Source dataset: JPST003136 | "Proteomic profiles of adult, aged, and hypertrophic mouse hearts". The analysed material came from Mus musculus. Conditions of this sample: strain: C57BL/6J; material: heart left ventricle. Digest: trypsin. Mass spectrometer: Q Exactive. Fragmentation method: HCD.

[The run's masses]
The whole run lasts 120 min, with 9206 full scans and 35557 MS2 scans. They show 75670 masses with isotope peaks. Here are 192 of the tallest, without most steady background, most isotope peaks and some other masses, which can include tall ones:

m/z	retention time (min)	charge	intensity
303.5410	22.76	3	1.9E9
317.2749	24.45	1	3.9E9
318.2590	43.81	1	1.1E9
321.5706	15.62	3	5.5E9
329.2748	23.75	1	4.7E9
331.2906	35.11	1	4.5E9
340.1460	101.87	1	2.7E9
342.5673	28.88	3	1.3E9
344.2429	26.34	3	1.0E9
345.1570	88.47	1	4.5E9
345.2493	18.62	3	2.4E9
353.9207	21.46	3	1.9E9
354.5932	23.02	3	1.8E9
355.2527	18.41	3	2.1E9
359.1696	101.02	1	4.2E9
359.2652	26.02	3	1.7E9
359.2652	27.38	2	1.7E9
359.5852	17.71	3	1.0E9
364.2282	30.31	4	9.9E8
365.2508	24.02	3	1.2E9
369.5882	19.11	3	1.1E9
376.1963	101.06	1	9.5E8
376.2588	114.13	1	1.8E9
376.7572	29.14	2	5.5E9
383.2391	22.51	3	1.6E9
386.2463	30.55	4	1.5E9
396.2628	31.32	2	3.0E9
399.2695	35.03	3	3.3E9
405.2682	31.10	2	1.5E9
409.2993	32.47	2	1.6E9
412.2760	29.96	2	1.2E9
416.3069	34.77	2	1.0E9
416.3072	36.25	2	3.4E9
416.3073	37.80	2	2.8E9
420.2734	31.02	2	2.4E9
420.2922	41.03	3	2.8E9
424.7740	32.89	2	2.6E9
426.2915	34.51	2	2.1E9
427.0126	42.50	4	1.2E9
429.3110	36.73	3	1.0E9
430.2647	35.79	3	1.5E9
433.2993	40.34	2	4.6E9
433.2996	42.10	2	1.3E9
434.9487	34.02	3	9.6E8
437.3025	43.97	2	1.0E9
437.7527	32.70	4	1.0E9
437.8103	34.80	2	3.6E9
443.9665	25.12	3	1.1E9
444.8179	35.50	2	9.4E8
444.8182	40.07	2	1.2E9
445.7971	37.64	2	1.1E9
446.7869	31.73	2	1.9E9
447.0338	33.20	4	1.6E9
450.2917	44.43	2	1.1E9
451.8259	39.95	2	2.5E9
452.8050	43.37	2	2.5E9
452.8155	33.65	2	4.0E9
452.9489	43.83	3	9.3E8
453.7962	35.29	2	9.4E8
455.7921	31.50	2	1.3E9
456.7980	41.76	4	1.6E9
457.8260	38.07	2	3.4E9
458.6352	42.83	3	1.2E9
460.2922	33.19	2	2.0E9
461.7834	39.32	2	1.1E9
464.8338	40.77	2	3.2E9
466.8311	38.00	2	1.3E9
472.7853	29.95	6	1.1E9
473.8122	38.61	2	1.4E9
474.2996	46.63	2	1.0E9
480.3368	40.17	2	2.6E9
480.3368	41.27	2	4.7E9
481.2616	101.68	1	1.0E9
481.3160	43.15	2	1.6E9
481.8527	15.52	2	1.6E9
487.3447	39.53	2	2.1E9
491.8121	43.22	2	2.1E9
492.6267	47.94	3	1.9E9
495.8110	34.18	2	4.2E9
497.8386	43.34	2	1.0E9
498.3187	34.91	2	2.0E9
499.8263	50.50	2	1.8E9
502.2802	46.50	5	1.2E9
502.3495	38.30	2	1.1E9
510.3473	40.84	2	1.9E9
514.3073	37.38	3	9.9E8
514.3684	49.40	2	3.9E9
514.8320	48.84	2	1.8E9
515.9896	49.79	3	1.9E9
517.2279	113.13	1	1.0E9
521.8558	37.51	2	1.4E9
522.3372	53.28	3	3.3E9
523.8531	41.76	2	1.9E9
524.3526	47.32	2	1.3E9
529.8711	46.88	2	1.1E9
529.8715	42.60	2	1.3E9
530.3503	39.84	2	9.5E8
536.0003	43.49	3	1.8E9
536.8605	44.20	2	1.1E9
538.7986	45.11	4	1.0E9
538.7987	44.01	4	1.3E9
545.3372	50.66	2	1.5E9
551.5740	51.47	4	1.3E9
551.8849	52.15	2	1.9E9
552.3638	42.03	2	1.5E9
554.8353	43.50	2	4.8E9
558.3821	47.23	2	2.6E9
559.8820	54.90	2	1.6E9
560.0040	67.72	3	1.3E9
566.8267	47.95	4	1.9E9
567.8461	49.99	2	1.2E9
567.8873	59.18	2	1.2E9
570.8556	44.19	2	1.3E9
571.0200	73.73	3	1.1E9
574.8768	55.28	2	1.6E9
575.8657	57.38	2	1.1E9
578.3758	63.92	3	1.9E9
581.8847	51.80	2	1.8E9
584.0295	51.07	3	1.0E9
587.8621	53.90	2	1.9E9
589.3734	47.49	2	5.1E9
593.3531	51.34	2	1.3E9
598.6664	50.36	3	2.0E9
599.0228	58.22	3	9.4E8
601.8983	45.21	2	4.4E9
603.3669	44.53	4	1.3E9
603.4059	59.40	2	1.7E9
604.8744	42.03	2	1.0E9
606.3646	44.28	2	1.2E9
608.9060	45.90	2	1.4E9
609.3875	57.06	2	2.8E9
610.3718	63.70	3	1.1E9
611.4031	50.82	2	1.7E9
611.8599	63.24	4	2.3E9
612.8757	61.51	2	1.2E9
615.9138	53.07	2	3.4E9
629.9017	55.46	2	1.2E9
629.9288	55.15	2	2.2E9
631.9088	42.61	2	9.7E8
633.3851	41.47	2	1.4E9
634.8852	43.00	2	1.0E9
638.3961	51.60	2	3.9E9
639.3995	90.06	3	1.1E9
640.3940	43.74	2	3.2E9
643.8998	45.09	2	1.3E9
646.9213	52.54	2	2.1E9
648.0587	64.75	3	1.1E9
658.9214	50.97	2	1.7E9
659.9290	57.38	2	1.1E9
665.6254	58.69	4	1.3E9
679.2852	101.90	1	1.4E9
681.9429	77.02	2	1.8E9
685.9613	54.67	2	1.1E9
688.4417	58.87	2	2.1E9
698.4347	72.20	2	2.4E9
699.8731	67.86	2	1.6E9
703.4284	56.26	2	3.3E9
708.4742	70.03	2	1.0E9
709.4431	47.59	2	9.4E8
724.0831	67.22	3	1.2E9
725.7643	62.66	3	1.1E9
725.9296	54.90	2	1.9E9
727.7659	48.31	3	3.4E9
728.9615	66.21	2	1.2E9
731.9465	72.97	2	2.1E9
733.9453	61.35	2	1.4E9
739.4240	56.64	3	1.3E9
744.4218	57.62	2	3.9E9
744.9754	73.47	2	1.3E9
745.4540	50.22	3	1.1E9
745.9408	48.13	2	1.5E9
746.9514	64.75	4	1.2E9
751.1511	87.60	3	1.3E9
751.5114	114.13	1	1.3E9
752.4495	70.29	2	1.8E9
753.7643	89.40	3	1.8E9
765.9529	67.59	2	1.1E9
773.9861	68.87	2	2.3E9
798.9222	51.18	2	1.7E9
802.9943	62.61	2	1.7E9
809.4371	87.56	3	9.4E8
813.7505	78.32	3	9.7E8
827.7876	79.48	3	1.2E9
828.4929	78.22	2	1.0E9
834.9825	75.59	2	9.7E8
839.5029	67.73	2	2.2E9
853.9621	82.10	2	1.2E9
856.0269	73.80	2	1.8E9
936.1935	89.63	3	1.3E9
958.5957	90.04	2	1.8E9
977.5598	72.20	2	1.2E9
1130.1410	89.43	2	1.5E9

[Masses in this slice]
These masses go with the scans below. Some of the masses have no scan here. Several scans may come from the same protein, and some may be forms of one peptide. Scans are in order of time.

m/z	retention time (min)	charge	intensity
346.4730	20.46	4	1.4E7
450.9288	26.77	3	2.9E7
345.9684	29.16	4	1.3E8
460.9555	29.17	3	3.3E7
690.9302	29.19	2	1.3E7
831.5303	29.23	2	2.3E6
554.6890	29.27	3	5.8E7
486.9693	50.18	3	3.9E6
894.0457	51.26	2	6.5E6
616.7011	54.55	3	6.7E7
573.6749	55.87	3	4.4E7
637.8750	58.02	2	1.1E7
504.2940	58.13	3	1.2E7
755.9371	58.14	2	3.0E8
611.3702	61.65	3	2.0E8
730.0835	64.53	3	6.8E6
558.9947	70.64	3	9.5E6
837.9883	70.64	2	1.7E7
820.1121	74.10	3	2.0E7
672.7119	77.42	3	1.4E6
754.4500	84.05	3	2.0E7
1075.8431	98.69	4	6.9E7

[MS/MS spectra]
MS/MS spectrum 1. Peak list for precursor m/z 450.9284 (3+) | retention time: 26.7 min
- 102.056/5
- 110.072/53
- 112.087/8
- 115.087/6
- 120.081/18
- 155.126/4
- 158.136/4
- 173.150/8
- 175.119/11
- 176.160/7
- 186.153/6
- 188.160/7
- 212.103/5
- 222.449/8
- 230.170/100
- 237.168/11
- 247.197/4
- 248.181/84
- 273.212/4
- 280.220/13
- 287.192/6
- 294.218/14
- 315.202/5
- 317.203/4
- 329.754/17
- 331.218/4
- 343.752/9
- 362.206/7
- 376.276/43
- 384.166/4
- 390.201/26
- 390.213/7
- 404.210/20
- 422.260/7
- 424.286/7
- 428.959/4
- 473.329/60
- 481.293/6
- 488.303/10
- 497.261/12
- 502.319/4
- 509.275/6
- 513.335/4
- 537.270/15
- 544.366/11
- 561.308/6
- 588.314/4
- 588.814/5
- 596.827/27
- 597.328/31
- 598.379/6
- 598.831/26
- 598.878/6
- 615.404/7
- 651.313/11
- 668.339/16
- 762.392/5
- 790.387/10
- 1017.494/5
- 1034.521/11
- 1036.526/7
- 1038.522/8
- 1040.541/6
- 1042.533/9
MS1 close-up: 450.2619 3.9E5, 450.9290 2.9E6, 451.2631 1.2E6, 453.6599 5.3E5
Best hit: [TMT6plex]-C[Carbamidomethyl]FNRAPK[TMT6plex]
How sure: confident, 99%
Interpreted peaks:
112.087	imm(R-NH3)
120.081	imm(F)
230.170	intact tag
237.168	y2++
362.206	a1
376.276	y1
390.201	b1
404.210	b4++
473.329	y2
481.293	y6++
509.275	a2
537.270	b2
544.366	y3
651.313	b3
790.387	b4-NH3

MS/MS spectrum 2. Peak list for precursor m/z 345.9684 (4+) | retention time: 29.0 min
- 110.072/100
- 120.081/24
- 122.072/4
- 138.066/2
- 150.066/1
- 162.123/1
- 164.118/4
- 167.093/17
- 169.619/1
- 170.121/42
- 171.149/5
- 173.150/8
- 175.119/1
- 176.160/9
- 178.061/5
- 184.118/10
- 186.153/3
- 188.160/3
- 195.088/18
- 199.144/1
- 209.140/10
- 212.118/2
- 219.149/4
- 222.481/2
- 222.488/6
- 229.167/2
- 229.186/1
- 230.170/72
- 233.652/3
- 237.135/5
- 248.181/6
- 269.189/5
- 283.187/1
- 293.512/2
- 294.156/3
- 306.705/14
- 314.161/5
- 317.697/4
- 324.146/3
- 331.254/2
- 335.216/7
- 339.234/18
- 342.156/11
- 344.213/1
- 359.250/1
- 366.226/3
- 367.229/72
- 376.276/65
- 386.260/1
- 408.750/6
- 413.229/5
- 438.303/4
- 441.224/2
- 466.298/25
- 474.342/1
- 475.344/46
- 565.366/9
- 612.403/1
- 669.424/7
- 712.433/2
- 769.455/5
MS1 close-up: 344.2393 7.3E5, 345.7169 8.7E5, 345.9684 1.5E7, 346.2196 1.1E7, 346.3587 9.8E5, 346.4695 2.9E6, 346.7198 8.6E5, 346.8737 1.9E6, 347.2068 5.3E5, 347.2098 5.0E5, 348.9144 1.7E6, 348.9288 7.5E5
Best hit: [TMT6plex]-HVVFGHVK[TMT6plex]
How sure: confident, 99%
Interpreted peaks:
110.072	imm(H)
120.081	imm(F)
167.093	GH-CO internal
171.149	VV-CO internal
184.118	b1++
195.088	GH internal
199.144	VV internal
209.140	HV-CO internal
230.170	intact tag
233.652	b2++
237.135	HV internal
283.187	b3++
294.156	GHV internal
306.705	y3++
335.216	y4++
339.234	a1
342.156	FGH internal
359.250	y1-NH3
367.229	b1
376.276	y1
408.750	y5++
438.303	a2
441.224	VFGH internal
466.298	b2
475.344	y2
565.366	b3
612.403	y3
669.424	y4
712.433	b4
769.455	b5

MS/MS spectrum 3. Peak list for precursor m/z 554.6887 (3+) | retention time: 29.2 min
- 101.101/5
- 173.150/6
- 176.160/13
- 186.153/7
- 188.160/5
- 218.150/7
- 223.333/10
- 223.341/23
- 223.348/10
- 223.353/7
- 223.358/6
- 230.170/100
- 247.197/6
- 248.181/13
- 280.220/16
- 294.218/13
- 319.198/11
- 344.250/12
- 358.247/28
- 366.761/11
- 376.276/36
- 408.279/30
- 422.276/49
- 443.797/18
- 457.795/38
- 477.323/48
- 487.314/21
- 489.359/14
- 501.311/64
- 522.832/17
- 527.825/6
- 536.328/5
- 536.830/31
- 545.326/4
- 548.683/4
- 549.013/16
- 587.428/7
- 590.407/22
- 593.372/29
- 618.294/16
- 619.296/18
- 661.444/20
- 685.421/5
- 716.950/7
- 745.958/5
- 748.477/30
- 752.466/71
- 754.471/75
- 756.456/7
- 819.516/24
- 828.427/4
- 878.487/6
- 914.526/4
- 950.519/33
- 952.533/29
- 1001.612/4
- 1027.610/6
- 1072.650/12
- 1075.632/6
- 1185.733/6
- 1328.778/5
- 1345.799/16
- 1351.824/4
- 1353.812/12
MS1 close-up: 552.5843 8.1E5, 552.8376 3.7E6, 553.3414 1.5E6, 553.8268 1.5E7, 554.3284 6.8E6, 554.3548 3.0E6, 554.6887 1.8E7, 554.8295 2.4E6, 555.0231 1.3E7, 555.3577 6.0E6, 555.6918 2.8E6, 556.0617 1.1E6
Best hit: [TMT6plex]-K[TMT6plex]QQASAITK[TMT6plex]
How sure: confident, 99%
Interpreted peaks:
230.170	intact tag
294.218	b1++
358.247	b2++
376.276	y1
422.276	b3++
457.795	b4++
477.323	y2
501.311	b5++
527.825	b6-H2O++
536.830	b6++
548.683	p-H2O+++
549.013	p-NH3+++
587.428	b1
590.407	y3
593.372	b7++
661.444	y4
748.477	y5
819.516	y6
1001.612	b5
1072.650	b6
1075.632	y8
1185.733	b7

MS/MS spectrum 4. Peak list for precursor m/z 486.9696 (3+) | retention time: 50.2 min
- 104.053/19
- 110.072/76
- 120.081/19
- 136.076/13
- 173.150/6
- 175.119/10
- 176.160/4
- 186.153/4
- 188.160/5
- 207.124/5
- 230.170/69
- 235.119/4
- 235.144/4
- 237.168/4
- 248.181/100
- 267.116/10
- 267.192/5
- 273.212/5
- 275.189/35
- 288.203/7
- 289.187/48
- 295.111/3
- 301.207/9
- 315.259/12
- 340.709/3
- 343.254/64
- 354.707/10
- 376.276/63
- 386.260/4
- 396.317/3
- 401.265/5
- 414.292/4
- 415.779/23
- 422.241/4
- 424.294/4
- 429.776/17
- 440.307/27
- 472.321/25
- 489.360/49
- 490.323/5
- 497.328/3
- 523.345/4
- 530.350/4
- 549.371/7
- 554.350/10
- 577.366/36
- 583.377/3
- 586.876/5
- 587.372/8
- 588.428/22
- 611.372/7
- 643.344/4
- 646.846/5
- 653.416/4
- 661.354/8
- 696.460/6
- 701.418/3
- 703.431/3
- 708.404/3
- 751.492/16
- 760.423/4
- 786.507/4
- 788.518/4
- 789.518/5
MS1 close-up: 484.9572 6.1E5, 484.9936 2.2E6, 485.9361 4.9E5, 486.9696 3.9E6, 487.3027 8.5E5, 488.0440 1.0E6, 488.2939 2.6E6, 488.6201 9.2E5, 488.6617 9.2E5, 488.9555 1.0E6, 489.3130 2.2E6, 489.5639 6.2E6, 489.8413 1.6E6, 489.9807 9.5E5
Best hit: [TMT6plex]-LPHMYVIK[TMT6plex]
How sure: confident, 99%
Interpreted peaks:
104.053	imm(M)
110.072	imm(H)
136.076	imm(Y)
207.124	PH-CO internal
230.170	intact tag
235.119	PH internal
267.116	MY-CO internal
289.187	b3++
295.111	MY internal
315.259	a1
343.254	b1
354.707	b4++
376.276	y1
440.307	b2
489.360	y2
549.371	a3
577.366	b3
588.428	y3
708.404	b4
751.492	y4

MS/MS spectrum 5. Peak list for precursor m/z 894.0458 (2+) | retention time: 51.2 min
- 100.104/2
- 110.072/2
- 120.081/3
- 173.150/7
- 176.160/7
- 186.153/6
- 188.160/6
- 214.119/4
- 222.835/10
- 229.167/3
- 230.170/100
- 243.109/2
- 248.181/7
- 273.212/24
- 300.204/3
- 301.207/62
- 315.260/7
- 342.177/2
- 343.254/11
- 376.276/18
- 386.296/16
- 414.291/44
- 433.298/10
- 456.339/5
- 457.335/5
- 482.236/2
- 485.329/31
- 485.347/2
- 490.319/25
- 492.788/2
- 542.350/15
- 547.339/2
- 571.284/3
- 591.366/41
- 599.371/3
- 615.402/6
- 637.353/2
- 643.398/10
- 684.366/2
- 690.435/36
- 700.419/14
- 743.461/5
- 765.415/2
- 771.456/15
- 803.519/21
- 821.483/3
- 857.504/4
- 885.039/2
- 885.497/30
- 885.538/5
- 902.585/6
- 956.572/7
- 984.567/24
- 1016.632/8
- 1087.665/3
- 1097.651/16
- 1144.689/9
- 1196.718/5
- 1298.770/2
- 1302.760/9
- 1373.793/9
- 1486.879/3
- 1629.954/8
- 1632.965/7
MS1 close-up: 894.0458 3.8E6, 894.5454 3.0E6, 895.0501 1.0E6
Best hit: [TMT6plex]-AIAGTGANVIVTGGK[TMT6plex]
How sure: confident, 99%
Interpreted peaks:
214.119	NV internal
230.170	intact tag
243.109	GAN internal
273.212	a1
301.207	b1
342.177	GANV internal
376.276	y1
386.296	a2
414.291	b2
433.298	y2
457.335	a3
485.329	b3
490.319	y3
542.350	b4
591.366	y4
615.402	a5
643.398	b5
690.435	y5
700.419	b6
743.461	a7
771.456	b7
803.519	y6
857.504	a8
885.039	p-H2O++
885.497	b8
885.538	p-NH3++
902.585	y7
956.572	a9
984.567	b9
1016.632	y8
1087.665	y9
1097.651	b10
1144.689	y10
1196.718	b11
1302.760	y12
1373.793	y13
1486.879	y14

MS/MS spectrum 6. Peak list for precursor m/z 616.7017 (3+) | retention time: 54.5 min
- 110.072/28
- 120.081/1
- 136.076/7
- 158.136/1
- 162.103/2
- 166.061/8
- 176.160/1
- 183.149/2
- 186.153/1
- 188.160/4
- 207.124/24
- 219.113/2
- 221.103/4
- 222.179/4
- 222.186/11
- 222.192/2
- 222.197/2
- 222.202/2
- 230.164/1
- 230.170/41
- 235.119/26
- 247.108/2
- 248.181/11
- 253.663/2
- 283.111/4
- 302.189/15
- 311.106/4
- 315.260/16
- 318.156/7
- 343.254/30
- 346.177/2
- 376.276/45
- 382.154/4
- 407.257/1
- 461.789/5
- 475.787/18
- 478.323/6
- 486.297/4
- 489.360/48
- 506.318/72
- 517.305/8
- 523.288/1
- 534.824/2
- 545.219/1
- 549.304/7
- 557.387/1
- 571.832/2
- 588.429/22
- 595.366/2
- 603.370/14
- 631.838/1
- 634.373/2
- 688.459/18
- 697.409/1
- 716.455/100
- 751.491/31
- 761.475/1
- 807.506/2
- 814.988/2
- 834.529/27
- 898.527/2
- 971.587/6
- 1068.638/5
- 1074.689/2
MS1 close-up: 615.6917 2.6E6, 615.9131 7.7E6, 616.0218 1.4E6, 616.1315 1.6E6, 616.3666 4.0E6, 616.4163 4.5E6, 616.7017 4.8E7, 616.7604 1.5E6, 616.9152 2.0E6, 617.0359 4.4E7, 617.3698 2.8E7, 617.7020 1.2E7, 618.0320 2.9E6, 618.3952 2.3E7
Relative to scan 4, the neutral mass is about 389.20 Da heavier. Shared peaks include scan 4's b1, y1, y2, y3 and y4. Moved by the same mass, divided by the ion's charge: that scan's b4++ to 549.304 (b7++ here).
Best hit: [TMT6plex]-IYPLPHM[Oxidation]YVIK[TMT6plex]
How sure: confident, 99%
Interpreted peaks:
110.072	imm(H)
136.076	imm(Y)
207.124	PH-CO internal
230.170	intact tag
235.119	PH internal
283.111	M[Oxidation]Y-CO internal
311.106	M[Oxidation]Y internal
315.260	a1
343.254	b1
376.276	y1
382.154	PHM[Oxidation] internal
475.787	b6++
478.323	a2
489.360	y2
506.318	b2
545.219	PHM[Oxidation]Y internal
549.304	b7++
588.429	y3
595.366	p-CH4SO+++
603.370	b3
688.459	a4
716.455	b4
751.491	y4
834.529	y5-CH4SO
898.527	y5
971.587	y6-CH4SO
1068.638	y7-CH4SO

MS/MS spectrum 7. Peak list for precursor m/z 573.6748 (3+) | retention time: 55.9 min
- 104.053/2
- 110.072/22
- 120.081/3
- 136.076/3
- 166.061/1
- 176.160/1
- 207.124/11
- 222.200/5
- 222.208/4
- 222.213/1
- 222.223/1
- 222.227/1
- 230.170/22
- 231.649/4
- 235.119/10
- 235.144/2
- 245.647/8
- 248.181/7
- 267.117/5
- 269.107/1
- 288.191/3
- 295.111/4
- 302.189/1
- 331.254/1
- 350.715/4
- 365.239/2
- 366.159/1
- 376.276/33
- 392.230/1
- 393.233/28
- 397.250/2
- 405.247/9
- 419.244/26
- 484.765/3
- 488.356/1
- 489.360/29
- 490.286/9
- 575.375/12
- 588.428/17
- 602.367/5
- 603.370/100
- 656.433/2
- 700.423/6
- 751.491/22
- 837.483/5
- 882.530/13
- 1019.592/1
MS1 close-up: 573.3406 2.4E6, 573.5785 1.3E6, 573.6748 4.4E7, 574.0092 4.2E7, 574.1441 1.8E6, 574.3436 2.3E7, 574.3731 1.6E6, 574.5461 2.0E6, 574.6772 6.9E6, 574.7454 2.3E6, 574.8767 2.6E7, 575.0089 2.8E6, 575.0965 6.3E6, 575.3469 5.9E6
Relative to scan 4, the neutral mass is about 260.12 Da heavier. Shared peaks include scan 4's y1, y2, y3 and y4. Shifted by that mass, divided by the ion's charge: that scan's b1 to 603.370 (b3 here), b2 to 700.423 (b4 here), b3 to 837.483 (b5 here), b3++ to 419.244 (b5++ here), b4++ to 484.765 (b6++ here).
Best hit: [TMT6plex]-YPLPHMYVIK[TMT6plex]
How sure: confident, 99%
Interpreted peaks:
104.053	imm(M)
110.072	imm(H)
136.076	imm(Y)
207.124	PH-CO internal
230.170	intact tag
235.119	PH internal
267.117	MY-CO internal
269.107	HM internal
295.111	MY internal
365.239	a1
366.159	PHM internal
376.276	y1
393.233	b1
419.244	b5++
484.765	b6++
489.360	y2
490.286	b2
575.375	a3
588.428	y3
603.370	b3
700.423	b4
751.491	y4
837.483	b5
882.530	y5
1019.592	y6

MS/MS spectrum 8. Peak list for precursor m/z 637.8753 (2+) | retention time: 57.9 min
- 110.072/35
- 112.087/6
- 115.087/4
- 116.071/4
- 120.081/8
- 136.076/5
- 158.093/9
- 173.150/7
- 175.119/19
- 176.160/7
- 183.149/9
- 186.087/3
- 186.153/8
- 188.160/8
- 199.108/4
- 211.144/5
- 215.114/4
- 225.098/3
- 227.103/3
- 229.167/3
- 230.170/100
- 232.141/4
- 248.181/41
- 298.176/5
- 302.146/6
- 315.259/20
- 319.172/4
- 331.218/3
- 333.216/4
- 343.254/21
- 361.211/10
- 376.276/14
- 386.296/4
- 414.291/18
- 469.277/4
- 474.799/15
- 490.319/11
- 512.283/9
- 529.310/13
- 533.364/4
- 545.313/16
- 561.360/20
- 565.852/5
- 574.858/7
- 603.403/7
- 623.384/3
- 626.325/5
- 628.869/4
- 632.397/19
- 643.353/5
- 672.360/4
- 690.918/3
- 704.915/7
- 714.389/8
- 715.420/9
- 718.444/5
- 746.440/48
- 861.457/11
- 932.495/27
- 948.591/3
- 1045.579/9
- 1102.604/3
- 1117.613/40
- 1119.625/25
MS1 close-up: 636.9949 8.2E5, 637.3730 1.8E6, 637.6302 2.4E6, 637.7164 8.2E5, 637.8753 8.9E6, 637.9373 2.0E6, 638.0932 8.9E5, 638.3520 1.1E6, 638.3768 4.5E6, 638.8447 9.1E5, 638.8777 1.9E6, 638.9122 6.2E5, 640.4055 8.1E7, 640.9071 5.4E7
Best hit: [TMT6plex]-LAFANPLSGR
How sure: confident, 99%
Interpreted peaks:
112.087	imm(R-NH3)
120.081	imm(F)
158.093	y1-NH3
175.119	y1
215.114	y2-NH3
230.170	intact tag
232.141	y2
298.176	PLS internal
302.146	y3-NH3
315.259	a1
319.172	y3
343.254	b1
386.296	a2
414.291	b2
512.283	y5-NH3
529.310	y5
533.364	a3
561.360	b3
626.325	y6-NH3
628.869	p-H2O++
632.397	b4
643.353	y6
714.389	y7
718.444	a5
746.440	b5
861.457	y8
932.495	y9

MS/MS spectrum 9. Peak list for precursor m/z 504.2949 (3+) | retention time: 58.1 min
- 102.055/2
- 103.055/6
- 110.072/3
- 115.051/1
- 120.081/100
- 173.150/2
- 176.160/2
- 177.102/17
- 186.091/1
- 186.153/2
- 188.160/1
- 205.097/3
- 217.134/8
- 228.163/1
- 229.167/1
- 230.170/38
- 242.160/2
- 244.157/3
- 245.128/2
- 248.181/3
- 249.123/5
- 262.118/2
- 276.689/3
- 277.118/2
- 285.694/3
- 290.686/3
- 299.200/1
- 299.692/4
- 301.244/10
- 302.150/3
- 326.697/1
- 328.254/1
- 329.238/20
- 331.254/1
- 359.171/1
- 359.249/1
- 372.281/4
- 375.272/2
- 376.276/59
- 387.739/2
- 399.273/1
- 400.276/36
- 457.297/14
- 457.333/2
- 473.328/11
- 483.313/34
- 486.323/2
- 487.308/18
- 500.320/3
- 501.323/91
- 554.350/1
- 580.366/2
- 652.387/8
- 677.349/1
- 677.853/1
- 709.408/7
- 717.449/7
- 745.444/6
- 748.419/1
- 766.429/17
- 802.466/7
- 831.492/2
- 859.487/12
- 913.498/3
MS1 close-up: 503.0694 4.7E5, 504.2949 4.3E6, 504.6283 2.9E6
Best hit: [TMT6plex]-VATPFGGFEK[TMT6plex]
How sure: confident, 99%
Interpreted peaks:
102.055	imm(E)
115.051	GG internal
120.081	imm(F)
177.102	FG-CO internal
205.097	FG internal
217.134	PF-CO internal
230.170	intact tag
244.157	y2-H2O++
245.128	PF internal
249.123	FE-CO internal
262.118	FGG internal
277.118	FE internal
301.244	a1
302.150	PFG internal
326.697	y3++
329.238	b1
359.171	PFGG internal
359.249	y1-NH3
372.281	a2
376.276	y1
400.276	b2
473.328	a3
483.313	b3-H2O
487.308	y2-H2O
501.323	b3
580.366	b4-H2O
652.387	y3
709.408	y4
717.449	a5
745.444	b5
748.419	y5-H2O
766.429	y5
802.466	b6
831.492	a7
859.487	b7
913.498	y6

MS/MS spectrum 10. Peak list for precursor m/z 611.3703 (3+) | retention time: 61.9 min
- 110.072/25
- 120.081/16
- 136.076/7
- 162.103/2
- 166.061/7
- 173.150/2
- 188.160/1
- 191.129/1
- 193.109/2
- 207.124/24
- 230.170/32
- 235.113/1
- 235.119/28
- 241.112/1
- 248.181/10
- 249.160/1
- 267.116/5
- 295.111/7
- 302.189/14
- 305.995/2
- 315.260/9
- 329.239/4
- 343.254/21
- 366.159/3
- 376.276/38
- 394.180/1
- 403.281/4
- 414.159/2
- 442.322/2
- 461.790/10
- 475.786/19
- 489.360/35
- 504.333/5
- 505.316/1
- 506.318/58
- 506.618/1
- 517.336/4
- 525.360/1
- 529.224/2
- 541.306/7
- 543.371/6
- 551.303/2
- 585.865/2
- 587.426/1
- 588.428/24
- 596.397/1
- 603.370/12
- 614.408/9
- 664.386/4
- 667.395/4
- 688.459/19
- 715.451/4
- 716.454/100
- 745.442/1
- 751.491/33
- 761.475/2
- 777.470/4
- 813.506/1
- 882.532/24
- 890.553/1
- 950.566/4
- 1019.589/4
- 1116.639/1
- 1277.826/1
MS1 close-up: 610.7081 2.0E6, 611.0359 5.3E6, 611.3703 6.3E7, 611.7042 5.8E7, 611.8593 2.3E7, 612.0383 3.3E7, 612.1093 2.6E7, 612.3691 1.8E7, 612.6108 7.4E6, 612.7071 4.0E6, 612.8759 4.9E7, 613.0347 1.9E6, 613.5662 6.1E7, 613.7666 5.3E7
Compared with scan 6, this peptide measures about 15.99 Da lighter. Recurring here: that scan's b2, b3, b4, b6++, y1, y2, y3 and y4. Shifted by that mass, divided by the ion's charge: that scan's b7++ to 541.306, y5 to 882.532.
Best hit: [TMT6plex]-IYPLPHMYVIK[TMT6plex]
How sure: confident, 99%
Interpreted peaks:
110.072	imm(H)
136.076	imm(Y)
207.124	PH-CO internal
230.170	intact tag
235.119	PH internal
267.116	MY-CO internal
295.111	MY internal
315.260	a1
343.254	b1
366.159	PHM internal
376.276	y1
394.180	MYV internal
475.786	b6++
489.360	y2
506.318	b2
529.224	PHMY internal
541.306	b7++
588.428	y3
603.370	b3
688.459	a4
716.454	b4
751.491	y4
813.506	b5
882.532	y5
950.566	b6
1019.589	y6
1116.639	y7

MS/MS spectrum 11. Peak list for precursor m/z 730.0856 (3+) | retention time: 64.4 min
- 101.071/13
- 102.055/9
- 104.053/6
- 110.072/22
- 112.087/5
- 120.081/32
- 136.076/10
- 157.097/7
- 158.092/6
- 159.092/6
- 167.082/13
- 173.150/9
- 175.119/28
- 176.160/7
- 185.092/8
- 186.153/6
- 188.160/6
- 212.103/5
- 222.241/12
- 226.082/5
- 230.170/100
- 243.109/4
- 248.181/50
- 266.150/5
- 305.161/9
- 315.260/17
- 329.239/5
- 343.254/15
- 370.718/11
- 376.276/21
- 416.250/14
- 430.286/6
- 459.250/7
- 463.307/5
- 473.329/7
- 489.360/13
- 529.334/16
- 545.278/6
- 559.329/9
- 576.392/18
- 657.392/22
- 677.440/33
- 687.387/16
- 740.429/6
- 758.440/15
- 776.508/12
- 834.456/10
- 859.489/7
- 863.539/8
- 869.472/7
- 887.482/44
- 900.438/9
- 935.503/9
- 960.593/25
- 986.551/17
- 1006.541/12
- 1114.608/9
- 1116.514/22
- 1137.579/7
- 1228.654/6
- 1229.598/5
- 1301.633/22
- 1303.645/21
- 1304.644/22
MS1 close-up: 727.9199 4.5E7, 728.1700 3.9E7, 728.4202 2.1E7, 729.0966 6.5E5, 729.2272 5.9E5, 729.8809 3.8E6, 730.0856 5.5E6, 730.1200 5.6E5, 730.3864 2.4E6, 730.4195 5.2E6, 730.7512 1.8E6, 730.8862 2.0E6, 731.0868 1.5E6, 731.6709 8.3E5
Best hit: [TMT6plex]-WLQTEVQNPSVTSK[TMT6plex]I
How sure: confident, 99%
Interpreted peaks:
101.071	imm(Q)
102.055	imm(E)
159.092	imm(W)
230.170	intact tag
416.250	b1
489.360	y2
529.334	b2
576.392	y3
657.392	b3
677.440	y4
740.429	b4-H2O
758.440	b4
776.508	y5
859.489	a5
863.539	y6
869.472	b5-H2O
887.482	b5
960.593	y7
986.551	b6
1114.608	b7
1228.654	b8

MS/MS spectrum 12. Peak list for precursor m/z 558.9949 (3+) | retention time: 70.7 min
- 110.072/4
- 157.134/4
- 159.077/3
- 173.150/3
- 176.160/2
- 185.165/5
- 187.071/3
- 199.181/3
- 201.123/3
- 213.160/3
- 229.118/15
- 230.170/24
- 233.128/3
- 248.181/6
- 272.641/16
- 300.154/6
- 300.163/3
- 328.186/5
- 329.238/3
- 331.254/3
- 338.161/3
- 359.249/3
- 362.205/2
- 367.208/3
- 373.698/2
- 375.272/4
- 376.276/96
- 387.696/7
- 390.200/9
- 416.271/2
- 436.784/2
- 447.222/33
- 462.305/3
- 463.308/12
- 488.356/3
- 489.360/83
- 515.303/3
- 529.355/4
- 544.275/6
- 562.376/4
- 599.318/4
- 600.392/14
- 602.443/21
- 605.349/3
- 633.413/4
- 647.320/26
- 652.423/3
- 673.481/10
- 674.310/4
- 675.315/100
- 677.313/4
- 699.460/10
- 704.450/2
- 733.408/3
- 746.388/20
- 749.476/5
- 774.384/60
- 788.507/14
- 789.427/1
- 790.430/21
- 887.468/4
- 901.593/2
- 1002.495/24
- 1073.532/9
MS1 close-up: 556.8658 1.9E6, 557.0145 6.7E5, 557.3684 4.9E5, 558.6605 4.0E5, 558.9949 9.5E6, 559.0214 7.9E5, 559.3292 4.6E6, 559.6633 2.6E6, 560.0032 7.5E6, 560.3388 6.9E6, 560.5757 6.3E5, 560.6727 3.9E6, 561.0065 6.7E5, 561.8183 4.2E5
Best hit: [TMT6plex]-C[Carbamidomethyl]GPMVLDALIK[TMT6plex]
How sure: confident, 99%
Interpreted peaks:
159.077	DA-CO internal
185.165	VL-CO internal
187.071	DA internal
201.123	LD-CO internal
213.160	VL internal
229.118	LD internal
230.170	intact tag
300.154	LDA internal
328.186	VLD internal
359.249	y1-NH3
362.205	a1
376.276	y1
390.200	b1
447.222	b2
489.360	y2
544.275	b3
602.443	y3
647.320	a4
673.481	y4
675.315	b4
746.388	a5
774.384	b5
788.507	y5
887.468	b6
901.593	y6
1002.495	b7
1073.532	b8
Likely interfering peptide: [TMT6plex]-VSLAVLNPYIK[TMT6plex], charge 3, m/z 559.02; its peaks: b2 416.271, b3 529.355, b4 600.392, y3 652.423, b5 699.460, y4 749.476

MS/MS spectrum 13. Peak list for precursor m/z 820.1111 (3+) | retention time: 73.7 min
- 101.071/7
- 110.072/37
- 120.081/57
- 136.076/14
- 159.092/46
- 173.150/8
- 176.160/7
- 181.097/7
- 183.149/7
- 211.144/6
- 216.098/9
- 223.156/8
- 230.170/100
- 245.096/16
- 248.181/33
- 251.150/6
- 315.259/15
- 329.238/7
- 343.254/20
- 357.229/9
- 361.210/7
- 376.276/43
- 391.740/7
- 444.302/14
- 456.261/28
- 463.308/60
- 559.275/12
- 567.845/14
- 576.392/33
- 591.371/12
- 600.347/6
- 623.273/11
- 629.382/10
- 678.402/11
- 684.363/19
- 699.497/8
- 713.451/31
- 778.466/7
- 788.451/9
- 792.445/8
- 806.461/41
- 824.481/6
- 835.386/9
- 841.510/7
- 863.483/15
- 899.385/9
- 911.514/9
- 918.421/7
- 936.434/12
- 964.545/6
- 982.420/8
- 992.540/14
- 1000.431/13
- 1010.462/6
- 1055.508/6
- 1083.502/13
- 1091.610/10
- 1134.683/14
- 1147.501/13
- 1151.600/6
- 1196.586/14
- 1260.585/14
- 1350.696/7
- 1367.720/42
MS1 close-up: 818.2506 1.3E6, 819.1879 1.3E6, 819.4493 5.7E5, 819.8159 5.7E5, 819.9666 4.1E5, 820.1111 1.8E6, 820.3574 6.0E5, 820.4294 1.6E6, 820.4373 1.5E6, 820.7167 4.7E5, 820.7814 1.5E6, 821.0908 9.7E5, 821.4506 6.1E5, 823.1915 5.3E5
Best hit: [TMT6plex]-ITFSQWVPLMDESYRK[TMT6plex]
How sure: confident, 99%
Interpreted peaks:
101.071	imm(Q)
120.081	imm(F)
136.076	imm(Y)
159.092	imm(W)
230.170	intact tag
315.259	a1
343.254	b1
376.276	y1
391.740	y4++
444.302	b2
456.261	y5++
591.371	b3
678.402	b4
684.363	y9++
778.466	a5
788.451	b5-H2O
806.461	b5
911.514	y5
964.545	a6
992.540	b6
1091.610	b7
1350.696	y9-NH3
1367.720	y9
Likely interfering peptide: [TMT6plex]-MM[Oxidation]DFETFLPM[Oxidation]LQHISK[TMT6plex], charge 3, m/z 820.09; its peaks: y2 463.308, y3 576.392, b3 623.273, y4 713.451, y5 841.510, b5 899.385, b6 1000.431, b7 1147.501, b8 1260.585

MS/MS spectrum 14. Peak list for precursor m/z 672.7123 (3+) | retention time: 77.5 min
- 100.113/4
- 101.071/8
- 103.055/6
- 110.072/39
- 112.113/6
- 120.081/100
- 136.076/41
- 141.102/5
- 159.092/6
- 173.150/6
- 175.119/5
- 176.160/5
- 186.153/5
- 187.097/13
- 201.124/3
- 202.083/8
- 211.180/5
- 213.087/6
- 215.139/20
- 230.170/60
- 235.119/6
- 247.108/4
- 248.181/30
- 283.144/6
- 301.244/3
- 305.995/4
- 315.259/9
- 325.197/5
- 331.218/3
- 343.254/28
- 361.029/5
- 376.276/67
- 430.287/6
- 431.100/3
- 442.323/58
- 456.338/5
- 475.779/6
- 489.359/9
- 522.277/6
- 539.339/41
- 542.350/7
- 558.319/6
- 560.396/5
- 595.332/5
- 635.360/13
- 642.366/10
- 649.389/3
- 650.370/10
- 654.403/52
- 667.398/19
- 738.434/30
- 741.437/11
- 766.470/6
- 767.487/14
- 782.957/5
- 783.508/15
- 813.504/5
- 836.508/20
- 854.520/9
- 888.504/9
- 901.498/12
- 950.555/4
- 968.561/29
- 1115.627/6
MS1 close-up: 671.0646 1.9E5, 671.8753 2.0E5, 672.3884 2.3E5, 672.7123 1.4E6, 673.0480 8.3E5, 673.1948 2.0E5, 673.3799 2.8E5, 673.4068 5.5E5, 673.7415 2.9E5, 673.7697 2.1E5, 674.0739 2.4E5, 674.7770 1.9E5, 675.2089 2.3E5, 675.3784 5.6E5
Best hit: [TMT6plex]-LVPDLSNFYAQYK[TMT6plex]
How sure: confident, 99%
Interpreted peaks:
101.071	imm(Q)
120.081	imm(F)
136.076	imm(Y)
201.124	LS internal
202.083	SN internal
213.087	PD internal
230.170	intact tag
315.259	a1
343.254	b1
376.276	y1
442.323	b2
539.339	y2
649.389	y3-H2O
650.370	y3-NH3
654.403	b4
667.398	y3
738.434	y4
767.487	b5
836.508	b6-H2O
854.520	b6
901.498	y5
950.555	b7-H2O
968.561	b7
1115.627	b8

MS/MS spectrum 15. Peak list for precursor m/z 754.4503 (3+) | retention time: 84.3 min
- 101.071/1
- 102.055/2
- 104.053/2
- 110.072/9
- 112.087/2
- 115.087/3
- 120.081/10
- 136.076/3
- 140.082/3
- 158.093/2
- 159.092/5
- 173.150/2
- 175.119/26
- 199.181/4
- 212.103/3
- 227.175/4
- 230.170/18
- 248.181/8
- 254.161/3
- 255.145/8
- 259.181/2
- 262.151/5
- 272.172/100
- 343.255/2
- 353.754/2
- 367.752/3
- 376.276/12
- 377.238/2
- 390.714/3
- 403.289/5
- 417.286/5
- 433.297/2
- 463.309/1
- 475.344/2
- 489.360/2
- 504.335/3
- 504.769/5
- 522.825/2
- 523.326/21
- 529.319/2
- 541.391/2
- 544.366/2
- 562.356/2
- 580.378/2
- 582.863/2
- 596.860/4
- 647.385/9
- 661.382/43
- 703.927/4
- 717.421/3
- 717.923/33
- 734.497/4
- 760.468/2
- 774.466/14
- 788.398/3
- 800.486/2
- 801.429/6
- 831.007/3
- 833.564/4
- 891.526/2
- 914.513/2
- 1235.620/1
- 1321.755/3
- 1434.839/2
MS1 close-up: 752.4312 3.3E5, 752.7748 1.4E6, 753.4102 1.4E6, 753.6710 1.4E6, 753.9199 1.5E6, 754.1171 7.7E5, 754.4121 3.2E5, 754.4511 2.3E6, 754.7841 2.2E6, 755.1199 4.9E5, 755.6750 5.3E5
Best hit: [TMT6plex]-FK[TMT6plex]VPDFELLLLTDPR
How sure: confident, 99%
Interpreted peaks:
102.055	imm(E)
112.087	imm(R-NH3)
120.081	imm(F)
158.093	y1-NH3
175.119	y1
199.181	LL-CO internal
227.175	LL internal
230.170	intact tag
254.161	y2-H2O
255.145	y2-NH3
272.172	y2
367.752	b2++
377.238	b1
417.286	b3++
523.326	b5++
596.860	b6++
661.382	b7++
717.923	b8++
734.497	b2
774.466	b9++
831.007	b10++
833.564	b3
1321.755	b7
1434.839	b8

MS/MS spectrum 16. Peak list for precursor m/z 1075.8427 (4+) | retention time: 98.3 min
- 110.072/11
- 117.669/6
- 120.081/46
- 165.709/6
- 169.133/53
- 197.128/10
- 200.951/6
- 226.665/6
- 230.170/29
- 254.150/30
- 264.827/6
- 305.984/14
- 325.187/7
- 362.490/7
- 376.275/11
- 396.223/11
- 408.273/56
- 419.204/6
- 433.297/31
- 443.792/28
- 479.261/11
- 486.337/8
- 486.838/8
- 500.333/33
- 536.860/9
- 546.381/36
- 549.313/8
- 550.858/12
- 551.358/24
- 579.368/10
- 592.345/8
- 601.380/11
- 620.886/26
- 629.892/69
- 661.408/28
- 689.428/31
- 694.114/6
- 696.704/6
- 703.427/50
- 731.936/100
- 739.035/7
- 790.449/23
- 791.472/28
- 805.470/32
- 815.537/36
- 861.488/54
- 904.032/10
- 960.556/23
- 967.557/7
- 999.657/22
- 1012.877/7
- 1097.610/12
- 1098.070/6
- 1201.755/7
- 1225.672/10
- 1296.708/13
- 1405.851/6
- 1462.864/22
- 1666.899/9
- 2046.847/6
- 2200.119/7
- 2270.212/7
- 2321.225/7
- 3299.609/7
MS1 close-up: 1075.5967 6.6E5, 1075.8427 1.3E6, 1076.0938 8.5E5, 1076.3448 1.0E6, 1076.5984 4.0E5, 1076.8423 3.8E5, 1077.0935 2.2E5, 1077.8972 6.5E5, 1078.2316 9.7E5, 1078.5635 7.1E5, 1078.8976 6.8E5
Best hit: unidentified

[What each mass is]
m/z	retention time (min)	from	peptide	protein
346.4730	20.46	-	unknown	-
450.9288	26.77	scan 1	[TMT6plex]-C[Carbamidomethyl]FNRAPK[TMT6plex]	Myoz2
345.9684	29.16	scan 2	[TMT6plex]-HVVFGHVK[TMT6plex]	Ppif
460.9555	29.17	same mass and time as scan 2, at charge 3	[TMT6plex]-HVVFGHVK[TMT6plex]	Ppif
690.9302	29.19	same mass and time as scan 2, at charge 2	[TMT6plex]-HVVFGHVK[TMT6plex]	Ppif
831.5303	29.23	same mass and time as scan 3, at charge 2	[TMT6plex]-K[TMT6plex]QQASAITK[TMT6plex]	Myoz2
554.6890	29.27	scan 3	[TMT6plex]-K[TMT6plex]QQASAITK[TMT6plex]	Myoz2
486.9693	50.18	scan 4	[TMT6plex]-LPHMYVIK[TMT6plex]	Sdhb
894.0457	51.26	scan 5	[TMT6plex]-AIAGTGANVIVTGGK[TMT6plex]	Cct8
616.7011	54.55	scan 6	[TMT6plex]-IYPLPHM[Oxidation]YVIK[TMT6plex]	Sdhb
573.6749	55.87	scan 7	[TMT6plex]-YPLPHMYVIK[TMT6plex]	Sdhb
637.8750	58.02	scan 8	[TMT6plex]-LAFANPLSGR	Myoz2
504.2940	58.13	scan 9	[TMT6plex]-VATPFGGFEK[TMT6plex]	Myoz2
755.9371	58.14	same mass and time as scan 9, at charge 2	[TMT6plex]-VATPFGGFEK[TMT6plex]	Myoz2
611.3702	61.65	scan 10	[TMT6plex]-IYPLPHMYVIK[TMT6plex]	Sdhb
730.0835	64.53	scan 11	[TMT6plex]-WLQTEVQNPSVTSK[TMT6plex]I	Ephx2
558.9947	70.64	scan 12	[TMT6plex]-C[Carbamidomethyl]GPMVLDALIK[TMT6plex]	Sdhb
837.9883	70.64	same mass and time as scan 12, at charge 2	[TMT6plex]-C[Carbamidomethyl]GPMVLDALIK[TMT6plex]	Sdhb
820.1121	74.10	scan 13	[TMT6plex]-ITFSQWVPLMDESYRK[TMT6plex]	Ephx2
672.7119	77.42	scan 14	[TMT6plex]-LVPDLSNFYAQYK[TMT6plex]	Sdhb
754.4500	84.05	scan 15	[TMT6plex]-FK[TMT6plex]VPDFELLLLTDPR	Myoz2
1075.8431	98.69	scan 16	unknown	-

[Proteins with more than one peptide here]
- Scans 1, 3, 8, 9 and 15: 5 peptides of Myozenin-2 (Myoz2, Q9JJW5). These scans cover residues 12-20, 188-197, 204-218, 220-229 and 231-237 of its 264 residues.
- Scans 4, 6, 7, 10, 12 and 14: 5 peptides of Succinate dehydrogenase [ubiquinone] iron-sulfur subunit, mitochondrial (Sdhb, Q9CQA3). These scans cover residues 70-80, 129-139 and 141-153 of its 282 residues.
- Scans 11 and 13: 2 peptides of Bifunctional epoxide hydrolase 2 (Ephx2, P34914). These scans cover residues 58-73 and 540-554 of its 554 residues.